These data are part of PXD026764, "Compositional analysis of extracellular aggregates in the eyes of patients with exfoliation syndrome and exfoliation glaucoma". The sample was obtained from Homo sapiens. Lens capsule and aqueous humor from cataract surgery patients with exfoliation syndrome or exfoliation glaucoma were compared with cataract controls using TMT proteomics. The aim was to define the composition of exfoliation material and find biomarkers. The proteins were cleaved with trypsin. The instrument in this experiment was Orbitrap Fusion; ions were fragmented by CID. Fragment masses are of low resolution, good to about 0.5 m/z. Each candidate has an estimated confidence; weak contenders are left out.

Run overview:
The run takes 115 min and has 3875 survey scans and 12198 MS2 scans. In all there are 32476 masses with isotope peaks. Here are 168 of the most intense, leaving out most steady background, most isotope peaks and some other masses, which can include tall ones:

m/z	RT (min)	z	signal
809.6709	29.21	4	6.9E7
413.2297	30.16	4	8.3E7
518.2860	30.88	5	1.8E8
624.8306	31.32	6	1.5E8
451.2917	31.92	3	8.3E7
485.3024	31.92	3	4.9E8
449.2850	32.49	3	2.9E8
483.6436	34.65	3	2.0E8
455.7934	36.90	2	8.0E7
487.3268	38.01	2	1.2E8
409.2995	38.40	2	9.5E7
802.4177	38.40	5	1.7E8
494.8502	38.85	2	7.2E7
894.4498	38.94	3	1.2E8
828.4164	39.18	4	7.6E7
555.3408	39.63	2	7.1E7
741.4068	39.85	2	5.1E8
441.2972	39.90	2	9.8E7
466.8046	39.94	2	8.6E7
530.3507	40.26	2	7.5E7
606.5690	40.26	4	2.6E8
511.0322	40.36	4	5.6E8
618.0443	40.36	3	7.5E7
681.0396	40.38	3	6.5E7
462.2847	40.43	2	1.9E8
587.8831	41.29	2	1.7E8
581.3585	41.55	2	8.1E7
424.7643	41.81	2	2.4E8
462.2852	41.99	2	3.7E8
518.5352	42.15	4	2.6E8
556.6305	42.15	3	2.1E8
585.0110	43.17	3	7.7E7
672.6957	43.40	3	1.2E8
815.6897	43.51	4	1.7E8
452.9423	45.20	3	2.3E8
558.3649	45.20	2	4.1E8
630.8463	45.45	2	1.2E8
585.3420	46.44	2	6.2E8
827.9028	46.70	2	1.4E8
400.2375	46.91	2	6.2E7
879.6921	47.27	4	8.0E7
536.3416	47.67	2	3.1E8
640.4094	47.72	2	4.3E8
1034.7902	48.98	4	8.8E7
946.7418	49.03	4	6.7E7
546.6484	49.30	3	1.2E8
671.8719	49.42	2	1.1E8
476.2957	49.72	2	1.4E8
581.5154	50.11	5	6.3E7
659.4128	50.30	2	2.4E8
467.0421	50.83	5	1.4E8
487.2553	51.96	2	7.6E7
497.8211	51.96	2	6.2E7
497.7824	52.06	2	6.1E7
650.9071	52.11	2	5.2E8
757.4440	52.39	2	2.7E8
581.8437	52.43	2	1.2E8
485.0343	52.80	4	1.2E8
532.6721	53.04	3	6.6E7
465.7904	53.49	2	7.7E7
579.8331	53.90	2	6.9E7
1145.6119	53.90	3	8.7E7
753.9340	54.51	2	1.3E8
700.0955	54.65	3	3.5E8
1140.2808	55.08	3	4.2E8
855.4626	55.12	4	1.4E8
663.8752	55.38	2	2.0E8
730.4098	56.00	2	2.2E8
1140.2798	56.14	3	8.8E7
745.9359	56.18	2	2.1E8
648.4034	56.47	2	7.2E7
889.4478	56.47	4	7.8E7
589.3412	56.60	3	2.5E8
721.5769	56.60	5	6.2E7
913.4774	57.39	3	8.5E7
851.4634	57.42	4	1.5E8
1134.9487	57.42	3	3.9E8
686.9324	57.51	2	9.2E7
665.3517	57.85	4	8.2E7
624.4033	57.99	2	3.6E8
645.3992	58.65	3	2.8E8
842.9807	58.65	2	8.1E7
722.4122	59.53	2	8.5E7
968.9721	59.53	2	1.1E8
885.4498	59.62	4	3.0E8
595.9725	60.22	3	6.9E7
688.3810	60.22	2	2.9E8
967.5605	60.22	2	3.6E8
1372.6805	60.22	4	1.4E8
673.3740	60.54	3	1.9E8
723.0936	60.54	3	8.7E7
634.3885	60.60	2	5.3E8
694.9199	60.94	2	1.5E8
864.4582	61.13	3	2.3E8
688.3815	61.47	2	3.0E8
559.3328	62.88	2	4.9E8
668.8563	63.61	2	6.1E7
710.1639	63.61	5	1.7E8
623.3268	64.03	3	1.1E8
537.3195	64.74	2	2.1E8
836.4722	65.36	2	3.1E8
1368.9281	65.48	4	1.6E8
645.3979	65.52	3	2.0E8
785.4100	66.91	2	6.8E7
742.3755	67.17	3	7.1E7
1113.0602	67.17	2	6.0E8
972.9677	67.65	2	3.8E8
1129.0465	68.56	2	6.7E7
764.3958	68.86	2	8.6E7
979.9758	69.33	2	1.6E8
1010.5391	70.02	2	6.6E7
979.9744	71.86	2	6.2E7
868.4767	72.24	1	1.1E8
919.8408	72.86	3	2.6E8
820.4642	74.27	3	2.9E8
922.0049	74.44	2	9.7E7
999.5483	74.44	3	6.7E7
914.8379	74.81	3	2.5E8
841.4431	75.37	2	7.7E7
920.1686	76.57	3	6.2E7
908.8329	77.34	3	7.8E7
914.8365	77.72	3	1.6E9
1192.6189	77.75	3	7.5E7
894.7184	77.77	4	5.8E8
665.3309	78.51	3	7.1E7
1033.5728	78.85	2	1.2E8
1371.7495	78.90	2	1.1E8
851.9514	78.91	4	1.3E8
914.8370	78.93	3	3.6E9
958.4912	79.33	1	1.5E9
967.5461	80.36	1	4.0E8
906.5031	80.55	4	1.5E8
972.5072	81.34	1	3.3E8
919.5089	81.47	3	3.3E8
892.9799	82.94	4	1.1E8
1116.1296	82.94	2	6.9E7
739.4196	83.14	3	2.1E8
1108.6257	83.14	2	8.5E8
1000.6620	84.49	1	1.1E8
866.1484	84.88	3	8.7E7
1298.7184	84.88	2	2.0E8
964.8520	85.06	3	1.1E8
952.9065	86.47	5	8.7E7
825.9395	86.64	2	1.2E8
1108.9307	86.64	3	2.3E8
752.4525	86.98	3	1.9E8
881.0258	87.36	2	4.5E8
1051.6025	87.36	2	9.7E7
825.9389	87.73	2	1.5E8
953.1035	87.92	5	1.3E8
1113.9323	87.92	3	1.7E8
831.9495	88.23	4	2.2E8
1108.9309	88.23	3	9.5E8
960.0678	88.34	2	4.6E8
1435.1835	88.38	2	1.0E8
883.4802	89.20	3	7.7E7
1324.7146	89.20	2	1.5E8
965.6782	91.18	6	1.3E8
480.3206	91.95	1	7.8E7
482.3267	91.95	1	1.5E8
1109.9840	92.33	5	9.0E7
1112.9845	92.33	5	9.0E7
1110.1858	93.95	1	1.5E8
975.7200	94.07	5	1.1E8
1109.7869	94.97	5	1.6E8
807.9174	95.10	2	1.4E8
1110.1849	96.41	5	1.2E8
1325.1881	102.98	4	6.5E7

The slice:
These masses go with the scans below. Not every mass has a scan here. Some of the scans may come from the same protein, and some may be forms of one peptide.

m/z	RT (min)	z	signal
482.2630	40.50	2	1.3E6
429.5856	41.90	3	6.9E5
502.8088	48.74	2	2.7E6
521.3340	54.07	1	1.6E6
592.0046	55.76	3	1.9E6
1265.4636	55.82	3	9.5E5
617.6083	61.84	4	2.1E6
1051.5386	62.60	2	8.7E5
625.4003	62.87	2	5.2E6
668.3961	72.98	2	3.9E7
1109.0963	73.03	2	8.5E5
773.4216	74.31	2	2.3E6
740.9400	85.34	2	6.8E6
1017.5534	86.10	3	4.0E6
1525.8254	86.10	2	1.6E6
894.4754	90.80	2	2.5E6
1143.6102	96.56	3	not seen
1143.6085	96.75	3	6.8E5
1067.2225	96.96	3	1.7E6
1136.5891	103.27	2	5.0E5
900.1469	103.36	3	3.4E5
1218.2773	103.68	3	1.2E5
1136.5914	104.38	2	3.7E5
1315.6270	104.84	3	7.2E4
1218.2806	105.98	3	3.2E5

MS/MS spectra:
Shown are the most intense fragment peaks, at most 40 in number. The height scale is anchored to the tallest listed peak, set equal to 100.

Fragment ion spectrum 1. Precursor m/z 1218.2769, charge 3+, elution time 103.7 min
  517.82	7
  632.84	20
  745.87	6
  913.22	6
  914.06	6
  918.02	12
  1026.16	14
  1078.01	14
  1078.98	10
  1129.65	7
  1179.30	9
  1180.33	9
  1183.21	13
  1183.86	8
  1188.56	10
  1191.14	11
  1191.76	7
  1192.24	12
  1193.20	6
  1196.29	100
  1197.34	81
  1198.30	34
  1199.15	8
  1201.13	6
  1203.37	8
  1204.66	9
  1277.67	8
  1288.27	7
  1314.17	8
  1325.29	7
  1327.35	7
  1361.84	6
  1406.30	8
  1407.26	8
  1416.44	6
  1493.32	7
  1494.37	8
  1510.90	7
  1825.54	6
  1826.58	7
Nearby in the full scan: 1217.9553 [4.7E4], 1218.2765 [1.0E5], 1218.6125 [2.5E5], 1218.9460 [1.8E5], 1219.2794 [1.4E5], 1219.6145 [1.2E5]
Assignments: b(9) = 1196.29; b(9) isotope = 1197.34; y(6) = 632.84; y(9) = 1078.01; b(7) = 1026.16; y(8) = 918.02; y(10) = 1191.14; y(9) isotope = 1078.98; y(21)++ = 1180.33; b(9)-NH3 = 1179.30; y(12) = 1406.30; y(24)++ = 1314.17; y(12) isotope = 1407.26; y(5) = 517.82; y(13) = 1493.32; b(6) = 913.22
Peptide: [TMT6plex]-ILVQDDLGLPN[Deamidated]GLTFDAFSSQLC[Carbamidomethyl]WVDAGTNR - likely, 80%; or [TMT6plex]-ILVQDDLGLPNGLTFDAFSSQ[Deamidated]LC[Carbamidomethyl]WVDAGTNR - unlikely, 5%

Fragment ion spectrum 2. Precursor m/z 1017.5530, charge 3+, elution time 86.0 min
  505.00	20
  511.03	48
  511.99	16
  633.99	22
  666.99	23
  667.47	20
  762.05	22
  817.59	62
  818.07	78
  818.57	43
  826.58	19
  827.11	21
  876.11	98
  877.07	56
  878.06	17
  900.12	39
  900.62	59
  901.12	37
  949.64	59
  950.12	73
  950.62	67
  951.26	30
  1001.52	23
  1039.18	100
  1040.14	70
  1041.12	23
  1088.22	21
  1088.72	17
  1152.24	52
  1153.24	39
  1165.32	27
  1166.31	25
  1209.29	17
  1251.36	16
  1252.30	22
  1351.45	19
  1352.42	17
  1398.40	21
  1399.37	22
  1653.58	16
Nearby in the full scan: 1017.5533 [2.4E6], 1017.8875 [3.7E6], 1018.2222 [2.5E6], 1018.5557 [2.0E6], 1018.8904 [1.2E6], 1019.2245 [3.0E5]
Assignments: y(6) = 1039.18; y(5) = 876.11; b(16)++ = 950.12; y(6) isotope = 1040.14; b(14)-H2O++ = 817.59; b(15)++ = 900.62; y(5) isotope = 877.07; y(7) = 1152.24; b(3) = 511.03; y(7) isotope = 1153.24; b(9) = 1165.32; b(9) isotope = 1166.31; y(3) = 633.99; y(4) = 762.05; y(9) isotope = 1399.37; b(10) = 1252.30; b(14)++ = 827.11; y(9) = 1398.40; b(18)++ = 1088.22; y(2) = 505.00; b(11) = 1351.45; b(20)++ = 1209.29; b(11) isotope = 1352.42; y(8) = 1251.36; b(3) isotope = 511.99
Peptide: [TMT6plex]-PALPSTQQLSVDSVFVLYNQEEK[TMT6plex] - confident, 99%

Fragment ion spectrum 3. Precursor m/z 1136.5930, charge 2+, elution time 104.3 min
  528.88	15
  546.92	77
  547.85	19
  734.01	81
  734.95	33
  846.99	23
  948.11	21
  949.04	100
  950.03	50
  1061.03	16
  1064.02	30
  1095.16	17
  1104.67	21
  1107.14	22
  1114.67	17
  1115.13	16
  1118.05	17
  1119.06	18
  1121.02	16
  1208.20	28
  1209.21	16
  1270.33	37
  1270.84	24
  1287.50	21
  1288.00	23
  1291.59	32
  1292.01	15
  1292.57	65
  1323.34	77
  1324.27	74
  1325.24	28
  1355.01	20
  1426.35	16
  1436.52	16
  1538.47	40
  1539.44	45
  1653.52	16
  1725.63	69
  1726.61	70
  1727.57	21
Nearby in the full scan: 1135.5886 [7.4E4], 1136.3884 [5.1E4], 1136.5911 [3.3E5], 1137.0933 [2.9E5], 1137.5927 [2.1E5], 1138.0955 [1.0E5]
Assignments: y(8) = 949.04; b(4) = 734.01; y(4) = 546.92; b(9) = 1323.34; y(11) = 1324.27; b(13) isotope = 1726.61; b(13) = 1725.63; y(8) isotope = 950.03; y(13) isotope = 1539.44; y(13) = 1538.47; b(4) isotope = 734.95; y(9) = 1064.02; b(8) = 1208.20; y(11) isotope = 1325.24; b(5) = 846.99; b(6) = 948.11; y(4) isotope = 547.85; b(7) = 1095.16; b(10) = 1436.52; y(14) = 1653.52; b(8) isotope = 1209.21; y(4)-H2O = 528.88
Peptide: [TMT6plex]-FLEN[Deamidated]LTFLDLSSN[Deamidated]QLMR - probable, 95%; or [TMT6plex]-FLEN[Deamidated]LTFLDLSSNQ[Deamidated]LMR - unlikely, 5%

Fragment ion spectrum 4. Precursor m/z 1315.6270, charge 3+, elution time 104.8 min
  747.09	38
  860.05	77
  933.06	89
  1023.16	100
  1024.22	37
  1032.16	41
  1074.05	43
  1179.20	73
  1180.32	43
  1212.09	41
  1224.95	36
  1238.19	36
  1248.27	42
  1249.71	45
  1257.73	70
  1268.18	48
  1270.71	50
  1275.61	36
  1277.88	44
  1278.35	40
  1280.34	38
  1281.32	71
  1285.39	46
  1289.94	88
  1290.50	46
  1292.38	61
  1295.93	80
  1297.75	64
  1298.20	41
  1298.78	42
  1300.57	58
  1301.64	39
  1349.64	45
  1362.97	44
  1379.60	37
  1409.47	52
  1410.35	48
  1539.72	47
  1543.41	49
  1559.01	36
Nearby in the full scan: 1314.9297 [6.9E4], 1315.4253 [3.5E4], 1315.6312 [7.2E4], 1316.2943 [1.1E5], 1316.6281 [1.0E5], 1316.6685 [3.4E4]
Assignments: none made
Peptide: not identified

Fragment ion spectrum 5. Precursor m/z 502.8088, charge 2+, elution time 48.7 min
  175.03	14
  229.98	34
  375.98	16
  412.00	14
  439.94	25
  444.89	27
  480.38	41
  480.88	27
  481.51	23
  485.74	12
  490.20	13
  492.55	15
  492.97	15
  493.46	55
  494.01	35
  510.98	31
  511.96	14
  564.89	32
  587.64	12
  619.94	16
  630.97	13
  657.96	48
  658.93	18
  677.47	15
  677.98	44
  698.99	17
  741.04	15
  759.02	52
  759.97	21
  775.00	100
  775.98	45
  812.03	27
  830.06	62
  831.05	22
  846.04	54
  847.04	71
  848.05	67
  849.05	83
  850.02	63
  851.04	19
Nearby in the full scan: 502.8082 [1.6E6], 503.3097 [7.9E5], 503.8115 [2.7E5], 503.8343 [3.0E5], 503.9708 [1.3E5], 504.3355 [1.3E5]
Assignments: b(6) = 830.06; precursor-H2O++ = 493.46; b(5) = 759.02; b(4) = 657.96; y(6) = 677.98; y(5) = 564.89; b(3) = 510.98; b(6)-H2O = 812.03; b(2) = 439.94; b(6) isotope = 831.05; b(5) isotope = 759.97; b(4) isotope = 658.93; b(3)-H2O = 492.97; b(5)-H2O = 741.04; a(2) = 412.00; b(3) isotope = 511.96
Peptide: [TMT6plex]-PIAFTAR - confident, 98%

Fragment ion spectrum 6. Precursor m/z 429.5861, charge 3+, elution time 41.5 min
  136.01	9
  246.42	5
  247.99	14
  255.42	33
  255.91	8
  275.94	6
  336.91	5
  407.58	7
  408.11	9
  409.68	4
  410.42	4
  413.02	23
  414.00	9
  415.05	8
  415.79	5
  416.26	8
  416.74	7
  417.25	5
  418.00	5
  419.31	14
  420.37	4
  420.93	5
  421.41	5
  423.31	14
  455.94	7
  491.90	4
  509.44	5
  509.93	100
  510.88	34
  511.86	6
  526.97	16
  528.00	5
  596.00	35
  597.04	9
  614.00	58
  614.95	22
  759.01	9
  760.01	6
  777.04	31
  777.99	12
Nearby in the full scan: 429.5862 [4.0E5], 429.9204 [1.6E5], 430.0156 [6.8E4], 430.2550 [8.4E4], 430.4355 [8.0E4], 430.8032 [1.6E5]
Assignments: y(4) = 509.93; b(4) = 614.00; y(4) isotope = 510.88; y(4)++ = 255.42; b(5) = 777.04; y(3) = 413.02; b(4) isotope = 614.95; b(3) = 526.97; precursor-H2O+++ = 423.31; y(6)-H2O+++ = 247.99; b(5) isotope = 777.99; imm. Y = 136.01; y(3) isotope = 414.00; y(7)++ = 416.26; b(2) = 455.94; y(2) = 275.94; b(3) isotope = 528.00; y(5)++ = 336.91; y(4)-H2O = 491.90
Peptide: [TMT6plex]-LLASYPHTR - confident, 98%

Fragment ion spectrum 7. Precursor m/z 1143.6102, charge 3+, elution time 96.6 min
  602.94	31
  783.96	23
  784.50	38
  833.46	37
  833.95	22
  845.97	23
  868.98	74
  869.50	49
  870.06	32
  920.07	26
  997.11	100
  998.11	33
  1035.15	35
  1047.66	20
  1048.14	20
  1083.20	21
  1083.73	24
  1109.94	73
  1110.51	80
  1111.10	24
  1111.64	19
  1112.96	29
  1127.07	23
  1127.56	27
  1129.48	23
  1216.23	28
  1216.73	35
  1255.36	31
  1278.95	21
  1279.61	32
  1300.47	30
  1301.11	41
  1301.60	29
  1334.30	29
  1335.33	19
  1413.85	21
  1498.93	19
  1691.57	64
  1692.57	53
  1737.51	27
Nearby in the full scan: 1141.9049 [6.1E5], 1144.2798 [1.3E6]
Assignments: b(7) = 997.11; b(15)++ = 868.98; y(14) = 1691.57; y(14) isotope = 1692.57; b(13)++ = 784.50; b(14)++ = 833.46; y(8) = 1035.15; y(22)++ = 1216.73; b(7) isotope = 998.11; b(22)++ = 1255.36; y(4) = 602.94; y(11) = 1334.30; b(15) = 1737.51; y(7) = 920.07; b(19)++ = 1083.73; y(14)++ = 845.97; b(25)++ = 1413.85; b(18)++ = 1048.14; y(11) isotope = 1335.33; b(27)++ = 1498.93
Peptide: [TMT6plex]-ESHPGLFPPTFGAVAPFLADLDTTDGLGK[TMT6plex] - probable, 90%

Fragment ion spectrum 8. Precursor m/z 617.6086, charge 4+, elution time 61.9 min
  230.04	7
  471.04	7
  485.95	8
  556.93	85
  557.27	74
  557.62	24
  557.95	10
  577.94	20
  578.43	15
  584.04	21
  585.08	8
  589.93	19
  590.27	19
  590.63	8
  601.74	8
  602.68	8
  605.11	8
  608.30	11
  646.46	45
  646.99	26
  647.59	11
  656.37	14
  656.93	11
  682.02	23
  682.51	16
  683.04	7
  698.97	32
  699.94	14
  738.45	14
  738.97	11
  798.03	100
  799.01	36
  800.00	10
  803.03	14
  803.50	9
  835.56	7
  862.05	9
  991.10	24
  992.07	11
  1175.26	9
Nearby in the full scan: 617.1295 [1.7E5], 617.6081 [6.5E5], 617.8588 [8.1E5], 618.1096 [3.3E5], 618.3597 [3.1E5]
Assignments: y(8) = 798.03; b(11)+++ = 556.93; y(10)++ = 646.46; y(8) isotope = 799.01; b(5) = 698.97; b(7) = 991.10; y(11)++ = 682.02; b(4) = 584.04; y(9)++ = 577.94; y(14)+++ = 590.27; b(5) isotope = 699.94; b(10)++ = 656.37; y(13)++ = 803.03; y(12)++ = 738.45; b(7) isotope = 992.07; b(6) = 862.05; b(9) = 1175.26; b(4) isotope = 585.08; b(3) = 471.04; b(11)++ = 835.56
Peptide: [TMT6plex]-LAGLDYELAHK[TMT6plex]PGLVAGER - confident, 99%

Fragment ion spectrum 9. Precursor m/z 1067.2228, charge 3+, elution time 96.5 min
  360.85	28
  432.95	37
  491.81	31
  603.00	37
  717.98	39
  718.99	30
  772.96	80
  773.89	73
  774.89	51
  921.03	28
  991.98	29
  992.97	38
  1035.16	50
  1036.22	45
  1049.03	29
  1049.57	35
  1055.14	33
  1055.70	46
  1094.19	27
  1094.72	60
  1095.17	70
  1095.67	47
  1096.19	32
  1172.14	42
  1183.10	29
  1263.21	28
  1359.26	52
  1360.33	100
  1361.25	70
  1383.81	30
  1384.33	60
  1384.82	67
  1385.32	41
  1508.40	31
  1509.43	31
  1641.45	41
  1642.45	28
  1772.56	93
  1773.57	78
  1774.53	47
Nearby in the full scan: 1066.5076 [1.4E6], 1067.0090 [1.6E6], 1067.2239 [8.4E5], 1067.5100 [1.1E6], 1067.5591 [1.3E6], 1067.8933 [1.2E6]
Relative to scan 7, this peptide measures about 229.16 Da lighter. Recurring here: that scan's y(4) and y(8). Moved by the same mass, divided by the ion's charge: scan 7's b(15) to 1508.40, b(27)++ to 1384.33.
Assignments: b(27)++ = 1384.33; y(8) = 1035.16; y(5) = 717.98; y(4) = 603.00; y(2) = 432.95; b(15) = 1508.40; b(15) isotope = 1509.43; y(10) = 1263.21
Peptide: ESHPGLFPPTFGAVAPFLADLDTTDGLGK[TMT6plex] - probable, 85%

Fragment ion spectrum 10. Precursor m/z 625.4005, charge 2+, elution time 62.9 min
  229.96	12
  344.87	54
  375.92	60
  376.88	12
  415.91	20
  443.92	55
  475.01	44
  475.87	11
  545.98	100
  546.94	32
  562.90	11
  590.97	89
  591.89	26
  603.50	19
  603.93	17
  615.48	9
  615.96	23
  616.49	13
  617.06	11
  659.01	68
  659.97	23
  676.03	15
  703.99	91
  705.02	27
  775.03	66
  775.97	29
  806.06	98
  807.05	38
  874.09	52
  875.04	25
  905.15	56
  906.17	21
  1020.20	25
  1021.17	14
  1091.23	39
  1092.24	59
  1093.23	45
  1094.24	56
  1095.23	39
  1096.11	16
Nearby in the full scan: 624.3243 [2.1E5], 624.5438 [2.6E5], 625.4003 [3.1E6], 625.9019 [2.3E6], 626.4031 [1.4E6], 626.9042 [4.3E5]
Assignments: y(3) = 545.98; y(5) = 806.06; b(4) = 703.99; b(3) = 590.97; y(4) = 659.01; b(5) = 775.03; y(1) = 375.92; y(6) = 905.15; b(2) = 443.92; b(1) = 344.87; b(6) = 874.09; y(2) = 475.01; y(5) isotope = 807.05; y(3) isotope = 546.94; b(5) isotope = 775.97; b(4) isotope = 705.02; b(3) isotope = 591.89; b(6) isotope = 875.04; precursor-H2O++ = 615.96; y(4) isotope = 659.97; y(6) isotope = 906.17; a(2) = 415.91; a(4) = 676.03; y(1) isotope = 376.88; a(3) = 562.90; y(2) isotope = 475.87
Peptide: [TMT6plex]-DVFIAVK[TMT6plex] - confident, 98%

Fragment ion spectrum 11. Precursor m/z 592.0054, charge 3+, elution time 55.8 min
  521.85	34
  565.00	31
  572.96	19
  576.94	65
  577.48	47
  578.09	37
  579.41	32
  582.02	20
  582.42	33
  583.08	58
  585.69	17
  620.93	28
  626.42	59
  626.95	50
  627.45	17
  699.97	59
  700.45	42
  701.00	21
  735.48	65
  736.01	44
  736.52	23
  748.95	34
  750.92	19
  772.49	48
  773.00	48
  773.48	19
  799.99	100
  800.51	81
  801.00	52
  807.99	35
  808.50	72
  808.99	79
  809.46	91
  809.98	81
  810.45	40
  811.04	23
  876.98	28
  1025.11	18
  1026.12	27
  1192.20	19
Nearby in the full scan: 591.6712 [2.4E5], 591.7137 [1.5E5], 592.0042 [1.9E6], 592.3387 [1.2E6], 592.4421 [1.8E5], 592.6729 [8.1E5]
Assignments: b(13)++ = 799.99; b(12)++ = 735.48; b(9)++ = 576.94; b(11)++ = 699.97; b(10)++ = 626.42; y(4) = 521.85; y(6) = 748.95; y(5) = 620.93; y(8) = 876.98; b(3) = 582.02; y(11) = 1192.20; b(8) = 1025.11; precursor-H2O+++ = 585.69
Peptide: [TMT6plex]-PVRPFAGAQVFAER - confident, 98%

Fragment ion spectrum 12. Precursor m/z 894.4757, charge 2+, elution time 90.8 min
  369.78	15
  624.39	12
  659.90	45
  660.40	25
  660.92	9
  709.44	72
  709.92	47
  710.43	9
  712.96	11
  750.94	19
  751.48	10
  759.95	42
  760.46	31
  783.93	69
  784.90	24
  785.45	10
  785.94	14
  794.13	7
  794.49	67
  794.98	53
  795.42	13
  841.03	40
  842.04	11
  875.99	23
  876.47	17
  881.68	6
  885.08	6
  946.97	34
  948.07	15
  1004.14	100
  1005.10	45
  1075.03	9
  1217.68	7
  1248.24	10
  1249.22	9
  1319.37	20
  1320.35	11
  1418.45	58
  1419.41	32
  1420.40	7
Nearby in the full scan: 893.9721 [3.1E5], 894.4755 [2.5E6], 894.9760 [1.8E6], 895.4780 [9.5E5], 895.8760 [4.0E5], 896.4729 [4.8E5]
Assignments: b(7) = 1004.14; y(7) = 783.93; b(11) = 1418.45; b(7) isotope = 1005.10; b(6) = 841.03; y(8) = 946.97; b(11) isotope = 1419.41; y(7) isotope = 784.90; b(10) = 1319.37; y(3) = 369.78; y(8) isotope = 948.07; b(6) isotope = 842.04; b(10) isotope = 1320.35; b(5) = 712.96; b(9) = 1248.24; y(9) = 1075.03; b(9) isotope = 1249.22; precursor-H2O++ = 885.08
Peptide: [TMT6plex]-ALEGLQYPFAVTSY - probable, 85%

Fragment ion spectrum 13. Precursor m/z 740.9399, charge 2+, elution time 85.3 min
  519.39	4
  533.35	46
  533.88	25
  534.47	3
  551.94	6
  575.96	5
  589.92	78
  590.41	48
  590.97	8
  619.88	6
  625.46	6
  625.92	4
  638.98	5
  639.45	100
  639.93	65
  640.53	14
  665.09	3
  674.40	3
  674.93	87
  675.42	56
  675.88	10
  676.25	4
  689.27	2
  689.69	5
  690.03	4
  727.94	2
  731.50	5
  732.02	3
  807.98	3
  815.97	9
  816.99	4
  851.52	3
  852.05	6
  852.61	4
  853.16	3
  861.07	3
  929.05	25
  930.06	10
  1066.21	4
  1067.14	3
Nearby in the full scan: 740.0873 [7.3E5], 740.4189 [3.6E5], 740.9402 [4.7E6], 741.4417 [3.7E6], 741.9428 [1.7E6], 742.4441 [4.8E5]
Assignments: b(9)++ = 639.45; b(10)++ = 674.93; b(8)++ = 589.92; b(7)++ = 533.35; b(6) = 929.05; b(6) isotope = 930.06; b(5) = 815.97; b(3) = 619.88; y(5) = 551.94; b(7) = 1066.21; b(5) isotope = 816.99; y(6) = 665.09; b(7) isotope = 1067.14; y(8) = 861.07
Peptide: [TMT6plex]-DFQPVLHLVAL - probable, 90%

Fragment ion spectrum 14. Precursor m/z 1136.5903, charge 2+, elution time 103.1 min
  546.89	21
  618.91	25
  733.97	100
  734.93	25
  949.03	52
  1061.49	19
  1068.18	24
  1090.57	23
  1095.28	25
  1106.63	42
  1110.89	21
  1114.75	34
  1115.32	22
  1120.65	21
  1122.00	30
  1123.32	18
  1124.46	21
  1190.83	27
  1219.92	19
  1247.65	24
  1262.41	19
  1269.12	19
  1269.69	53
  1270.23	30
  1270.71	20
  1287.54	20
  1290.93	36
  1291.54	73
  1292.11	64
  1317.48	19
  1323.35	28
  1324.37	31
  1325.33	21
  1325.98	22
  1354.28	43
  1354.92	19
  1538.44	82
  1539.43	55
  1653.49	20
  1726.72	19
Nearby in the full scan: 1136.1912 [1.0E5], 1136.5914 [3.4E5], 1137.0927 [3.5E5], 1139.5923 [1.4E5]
Assignments: none made
Peptide: no confident match

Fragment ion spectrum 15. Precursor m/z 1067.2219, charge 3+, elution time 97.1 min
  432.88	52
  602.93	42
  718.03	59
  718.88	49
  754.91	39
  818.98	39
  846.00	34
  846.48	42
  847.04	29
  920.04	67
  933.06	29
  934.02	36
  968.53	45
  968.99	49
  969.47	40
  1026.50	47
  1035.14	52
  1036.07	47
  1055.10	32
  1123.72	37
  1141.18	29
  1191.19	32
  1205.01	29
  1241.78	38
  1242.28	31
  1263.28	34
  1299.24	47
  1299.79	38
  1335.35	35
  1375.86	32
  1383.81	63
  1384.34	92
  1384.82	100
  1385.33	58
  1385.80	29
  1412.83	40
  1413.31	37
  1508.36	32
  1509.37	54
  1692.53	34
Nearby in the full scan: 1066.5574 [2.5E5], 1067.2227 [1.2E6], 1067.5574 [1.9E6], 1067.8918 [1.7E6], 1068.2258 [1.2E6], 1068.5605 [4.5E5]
The same precursor as scan 9. The peaks in common include scan 9's b(15), b(27)++, y(2), y(4), y(5), y(8) and y(10).
Assignments: b(27)++ = 1384.34; y(7) = 920.04; y(5) = 718.03; y(2) = 432.88; y(8) = 1035.14; b(19)++ = 968.99; b(20)++ = 1026.50; b(25)++ = 1299.24; y(4) = 602.93; y(14)++ = 846.48; b(28)++ = 1412.83; y(6) = 818.98; b(15)++ = 754.91; b(24)++ = 1241.78; y(10) = 1263.28; b(15) = 1508.36; b(23)++ = 1191.19; b(18)++ = 933.06
Peptide: ESHPGLFPPTFGAVAPFLADLDTTDGLGK[TMT6plex] - probable, 90%

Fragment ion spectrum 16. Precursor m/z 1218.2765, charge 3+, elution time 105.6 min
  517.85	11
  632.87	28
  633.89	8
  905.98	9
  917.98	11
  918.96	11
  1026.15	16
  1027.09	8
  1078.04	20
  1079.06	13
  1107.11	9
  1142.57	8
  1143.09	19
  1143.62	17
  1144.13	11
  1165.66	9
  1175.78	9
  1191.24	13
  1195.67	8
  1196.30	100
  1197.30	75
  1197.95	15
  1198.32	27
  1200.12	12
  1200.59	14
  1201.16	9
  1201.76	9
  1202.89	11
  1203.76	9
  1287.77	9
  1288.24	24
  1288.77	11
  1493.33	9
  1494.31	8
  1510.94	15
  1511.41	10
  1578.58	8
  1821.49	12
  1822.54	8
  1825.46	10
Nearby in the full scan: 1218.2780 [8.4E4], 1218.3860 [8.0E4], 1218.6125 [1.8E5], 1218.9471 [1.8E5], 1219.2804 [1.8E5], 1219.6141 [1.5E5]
Assignments: b(9) = 1196.30; b(9) isotope = 1197.30; y(6) = 632.87; b(22)++ = 1288.24; y(9) = 1078.04; b(7) = 1026.15; b(25)++ = 1510.94; y(9) isotope = 1079.06; y(10) = 1191.24; y(8) = 917.98; y(5) = 517.85; y(13) = 1493.33; y(13) isotope = 1494.31; b(7) isotope = 1027.09; y(6) isotope = 633.89; b(13) = 1578.58
Peptide: [TMT6plex]-ILVQDDLGLPN[Deamidated]GLTFDAFSSQLC[Carbamidomethyl]WVDAGTNR - likely, 75%; or [TMT6plex]-ILVQDDLGLPNGLTFDAFSSQ[Deamidated]LC[Carbamidomethyl]WVDAGTNR - unlikely, 5%

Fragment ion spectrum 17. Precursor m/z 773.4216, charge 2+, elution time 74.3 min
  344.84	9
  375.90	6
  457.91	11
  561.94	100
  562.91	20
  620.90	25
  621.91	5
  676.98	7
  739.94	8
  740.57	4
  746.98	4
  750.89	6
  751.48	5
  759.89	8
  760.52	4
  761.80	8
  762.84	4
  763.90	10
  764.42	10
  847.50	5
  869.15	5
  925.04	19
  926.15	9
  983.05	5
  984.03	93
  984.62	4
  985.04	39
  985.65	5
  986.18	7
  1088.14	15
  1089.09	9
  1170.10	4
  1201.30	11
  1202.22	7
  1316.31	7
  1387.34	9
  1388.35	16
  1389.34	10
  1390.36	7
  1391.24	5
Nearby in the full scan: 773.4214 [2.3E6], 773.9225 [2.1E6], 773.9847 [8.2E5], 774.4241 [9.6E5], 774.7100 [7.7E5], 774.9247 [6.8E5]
Assignments: y(2) = 561.94; b(6) = 984.03; b(3) = 620.90; y(2) isotope = 562.91; y(5) = 925.04; y(6) = 1088.14; b(2) = 457.91; y(7) = 1201.30; y(5) isotope = 926.15; b(1) = 344.84; y(6) isotope = 1089.09; y(3) = 676.98; y(7) isotope = 1202.22; y(1) = 375.90; b(4)-NH3 = 750.89; b(5) = 869.15; b(3) isotope = 621.91; b(7) = 1170.10
Peptide: [TMT6plex]-N[Deamidated]LYFTDWK[TMT6plex] - probable, 95%

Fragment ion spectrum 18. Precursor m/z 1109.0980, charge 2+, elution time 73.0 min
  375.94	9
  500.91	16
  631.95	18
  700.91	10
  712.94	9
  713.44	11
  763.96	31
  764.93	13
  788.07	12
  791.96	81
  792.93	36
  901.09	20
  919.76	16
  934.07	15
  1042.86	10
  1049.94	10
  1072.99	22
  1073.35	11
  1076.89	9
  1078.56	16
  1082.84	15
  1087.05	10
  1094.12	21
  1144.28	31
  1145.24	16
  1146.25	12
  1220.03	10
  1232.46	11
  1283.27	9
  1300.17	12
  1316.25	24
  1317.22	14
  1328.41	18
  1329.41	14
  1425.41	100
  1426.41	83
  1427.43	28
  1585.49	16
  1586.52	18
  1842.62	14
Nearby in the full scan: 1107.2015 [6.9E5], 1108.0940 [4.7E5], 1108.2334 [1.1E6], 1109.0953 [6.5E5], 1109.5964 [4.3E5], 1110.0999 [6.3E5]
Assignments: y(11) = 1425.41; y(11) isotope = 1426.41; b(5) = 791.96; b(5) isotope = 792.93; y(8) = 1144.28; a(5) = 763.96; y(12) isotope = 1586.52; b(4) = 631.95; y(10) = 1328.41; y(8) isotope = 1145.24; b(3) = 500.91; y(12) = 1585.49; y(6) = 934.07; y(10) isotope = 1329.41; y(1) = 375.94; y(11)++ = 712.94; b(10) = 1283.27
Peptide: [TMT6plex]-ALSMC[Carbamidomethyl]PPSPLGC[Carbamidomethyl]ELVK[TMT6plex] - probable, 90%

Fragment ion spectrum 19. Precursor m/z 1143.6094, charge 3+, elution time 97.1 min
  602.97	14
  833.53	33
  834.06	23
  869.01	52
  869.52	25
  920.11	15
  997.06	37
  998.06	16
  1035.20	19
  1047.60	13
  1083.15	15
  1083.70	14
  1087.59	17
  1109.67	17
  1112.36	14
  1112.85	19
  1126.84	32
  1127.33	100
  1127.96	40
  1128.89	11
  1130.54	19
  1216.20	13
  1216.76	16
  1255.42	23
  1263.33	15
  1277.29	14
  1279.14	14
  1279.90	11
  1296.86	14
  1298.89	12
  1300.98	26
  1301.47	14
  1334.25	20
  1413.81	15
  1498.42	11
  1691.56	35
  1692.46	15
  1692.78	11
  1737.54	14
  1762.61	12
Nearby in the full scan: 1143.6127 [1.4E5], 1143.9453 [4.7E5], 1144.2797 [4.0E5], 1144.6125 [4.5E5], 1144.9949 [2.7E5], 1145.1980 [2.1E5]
The same precursor as scan 7. The peaks in common include scan 7's b(22)++, b(25)++, y(4), y(7), y(8), y(11), y(14) and y(22)++.
Assignments: b(15)++ = 869.01; b(7) = 997.06; y(14) = 1691.56; b(14)++ = 833.53; b(22)++ = 1255.42; y(11) = 1334.25; y(8) = 1035.20; b(7) isotope = 998.06; y(22)++ = 1216.76; b(19)++ = 1083.15; y(10) = 1263.33; y(7) = 920.11; b(25)++ = 1413.81; y(14) isotope = 1692.46; y(4) = 602.97; b(15) = 1737.54; b(18)++ = 1047.60; y(15) = 1762.61; b(27)++ = 1498.42
Peptide: [TMT6plex]-ESHPGLFPPTFGAVAPFLADLDTTDGLGK[TMT6plex] - probable, 90%

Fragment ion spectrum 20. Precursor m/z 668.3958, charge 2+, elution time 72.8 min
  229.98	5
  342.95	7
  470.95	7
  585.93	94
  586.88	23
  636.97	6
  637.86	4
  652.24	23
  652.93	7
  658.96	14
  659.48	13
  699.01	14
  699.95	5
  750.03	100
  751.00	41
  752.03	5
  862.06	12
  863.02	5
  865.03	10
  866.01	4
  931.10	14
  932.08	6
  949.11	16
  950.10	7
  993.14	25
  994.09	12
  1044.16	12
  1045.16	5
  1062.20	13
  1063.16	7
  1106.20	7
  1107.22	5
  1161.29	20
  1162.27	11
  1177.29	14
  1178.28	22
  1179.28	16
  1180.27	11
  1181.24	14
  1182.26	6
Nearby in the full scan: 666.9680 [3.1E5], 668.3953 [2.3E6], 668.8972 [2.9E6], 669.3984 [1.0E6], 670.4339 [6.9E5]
Assignments: y(6) = 750.03; b(3) = 585.93; y(6) isotope = 751.00; y(8) = 993.14; b(3) isotope = 586.88; b(8) = 1161.29; b(6) = 949.11; b(4) = 699.01; b(6)-H2O = 931.10; precursor-H2O++ = 658.96; b(7) = 1062.20; y(8) isotope = 994.09; b(7)-H2O = 1044.16; b(5) = 862.06; b(8) isotope = 1162.27; y(7) = 865.03; b(1) = 342.95; b(2) = 470.95; b(7) isotope = 1063.16; b(6) isotope = 950.10; y(5) = 636.97; b(4) isotope = 699.95; b(5) isotope = 863.02; y(7) isotope = 866.01
Peptide: [TMT6plex]-LQDLYSIVR - confident, 99%

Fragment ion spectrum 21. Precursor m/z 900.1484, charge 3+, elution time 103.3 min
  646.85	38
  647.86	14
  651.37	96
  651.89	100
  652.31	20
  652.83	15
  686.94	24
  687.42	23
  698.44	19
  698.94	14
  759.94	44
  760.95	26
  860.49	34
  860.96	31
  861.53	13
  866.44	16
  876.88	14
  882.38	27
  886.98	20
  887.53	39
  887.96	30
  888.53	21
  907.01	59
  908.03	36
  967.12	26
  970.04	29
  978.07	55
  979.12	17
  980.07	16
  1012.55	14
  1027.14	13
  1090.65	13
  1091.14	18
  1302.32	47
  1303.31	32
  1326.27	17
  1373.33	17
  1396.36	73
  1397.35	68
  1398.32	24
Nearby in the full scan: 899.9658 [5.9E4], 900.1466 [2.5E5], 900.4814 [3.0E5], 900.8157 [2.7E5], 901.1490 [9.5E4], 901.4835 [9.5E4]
Assignments: y(11)++ = 651.89; b(12) = 1396.36; b(12) isotope = 1397.35; y(7) = 907.01; y(8) = 978.07; y(11) = 1302.32; y(6) = 759.94; y(5) = 646.85; y(7) isotope = 908.03; b(15)++ = 860.49; y(11) isotope = 1303.31; b(17)++ or y(17)-H2O++ = 970.04; b(8) = 967.12; y(6) isotope = 760.95; y(12)++ = 686.94; b(12)++ = 698.44; y(9) = 1091.14; y(12) = 1373.33; y(15)++ = 866.44; y(5) isotope = 647.86; b(19)++ = 1090.65
Peptide: LYDLVHLLDGWAPNLAFIETELR - probable, 90%

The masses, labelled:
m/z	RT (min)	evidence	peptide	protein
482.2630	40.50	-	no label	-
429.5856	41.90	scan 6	[TMT6plex]-LLASYPHTR	LFNG
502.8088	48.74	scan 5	[TMT6plex]-PIAFTAR	SCUBE3
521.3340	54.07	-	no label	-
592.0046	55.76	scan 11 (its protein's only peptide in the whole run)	[TMT6plex]-PVRPFAGAQVFAER	METRN (rests on one peptide)
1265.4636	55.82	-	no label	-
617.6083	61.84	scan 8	[TMT6plex]-LAGLDYELAHK[TMT6plex]PGLVAGER	SCUBE3
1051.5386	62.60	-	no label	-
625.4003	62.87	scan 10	[TMT6plex]-DVFIAVK[TMT6plex]	LFNG (or a close relative)
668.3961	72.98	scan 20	[TMT6plex]-LQDLYSIVR	COL18A1
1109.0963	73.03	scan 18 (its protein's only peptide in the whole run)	[TMT6plex]-ALSMC[Carbamidomethyl]PPSPLGC[Carbamidomethyl]ELVK[TMT6plex]	IGFBP5 (rests on one peptide)
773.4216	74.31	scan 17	[TMT6plex]-N[Deamidated]LYFTDWK[TMT6plex]	NID1
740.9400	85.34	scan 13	[TMT6plex]-DFQPVLHLVAL	COL18A1
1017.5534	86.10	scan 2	[TMT6plex]-PALPSTQQLSVDSVFVLYNQEEK[TMT6plex]	NID1
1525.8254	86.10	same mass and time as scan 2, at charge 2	[TMT6plex]-PALPSTQQLSVDSVFVLYNQEEK[TMT6plex]	NID1
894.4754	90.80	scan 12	[TMT6plex]-ALEGLQYPFAVTSY	NID1
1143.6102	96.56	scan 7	[TMT6plex]-ESHPGLFPPTFGAVAPFLADLDTTDGLGK[TMT6plex]	NID1
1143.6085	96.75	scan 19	[TMT6plex]-ESHPGLFPPTFGAVAPFLADLDTTDGLGK[TMT6plex]	NID1
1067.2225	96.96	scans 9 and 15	ESHPGLFPPTFGAVAPFLADLDTTDGLGK[TMT6plex]	NID1
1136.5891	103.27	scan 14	no label	-
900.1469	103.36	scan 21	LYDLVHLLDGWAPNLAFIETELR	LRIT1
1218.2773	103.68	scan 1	[TMT6plex]-ILVQDDLGLPN[Deamidated]GLTFDAFSSQLC[Carbamidomethyl]WVDAGTNR (site uncertain)	NID1
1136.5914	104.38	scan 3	[TMT6plex]-FLEN[Deamidated]LTFLDLSSN[Deamidated]QLMR (site uncertain)	LRIT1
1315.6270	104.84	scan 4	no label	-
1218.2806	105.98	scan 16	[TMT6plex]-ILVQDDLGLPN[Deamidated]GLTFDAFSSQLC[Carbamidomethyl]WVDAGTNR (uncertain)	NID1, if the peptide is right

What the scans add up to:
- Scans 1, 2, 7, 9, 12, 15, 17 and 19: 5 peptides of Nidogen-1 (NID1, P14543). These scans cover residues 91-119, 625-647, 1102-1132, 1146-1159 and 1162-1169 of its 1247 residues. Scan 16 may belong here too.
- Scans 3 and 21: 2 peptides of Leucine-rich repeat, immunoglobulin-like domain and transmembrane domain-containing protein 1 (LRIT1, Q9P2V4). These scans cover residues 153-169 and 209-231 of its 623 residues.
- Scans 5 and 8: 2 peptides of Signal peptide, CUB and EGF-like domain-containing protein 3 (SCUBE3, Q8IX30). These scans cover residues 600-618 and 884-890 of its 993 residues.
- Scans 6 and 10: 2 peptides of Beta-1,3-N-acetylglucosaminyltransferase lunatic fringe (LFNG, Q8NES3). These scans cover residues 114-120 and 213-221 of its 379 residues. 1 of the peptides could also come from a close relative.
- Scans 13 and 20: 2 peptides of Collagen alpha-1(XVIII) chain (COL18A1, P39060). These scans cover residues 1576-1586 and 1625-1633 of its 1754 residues.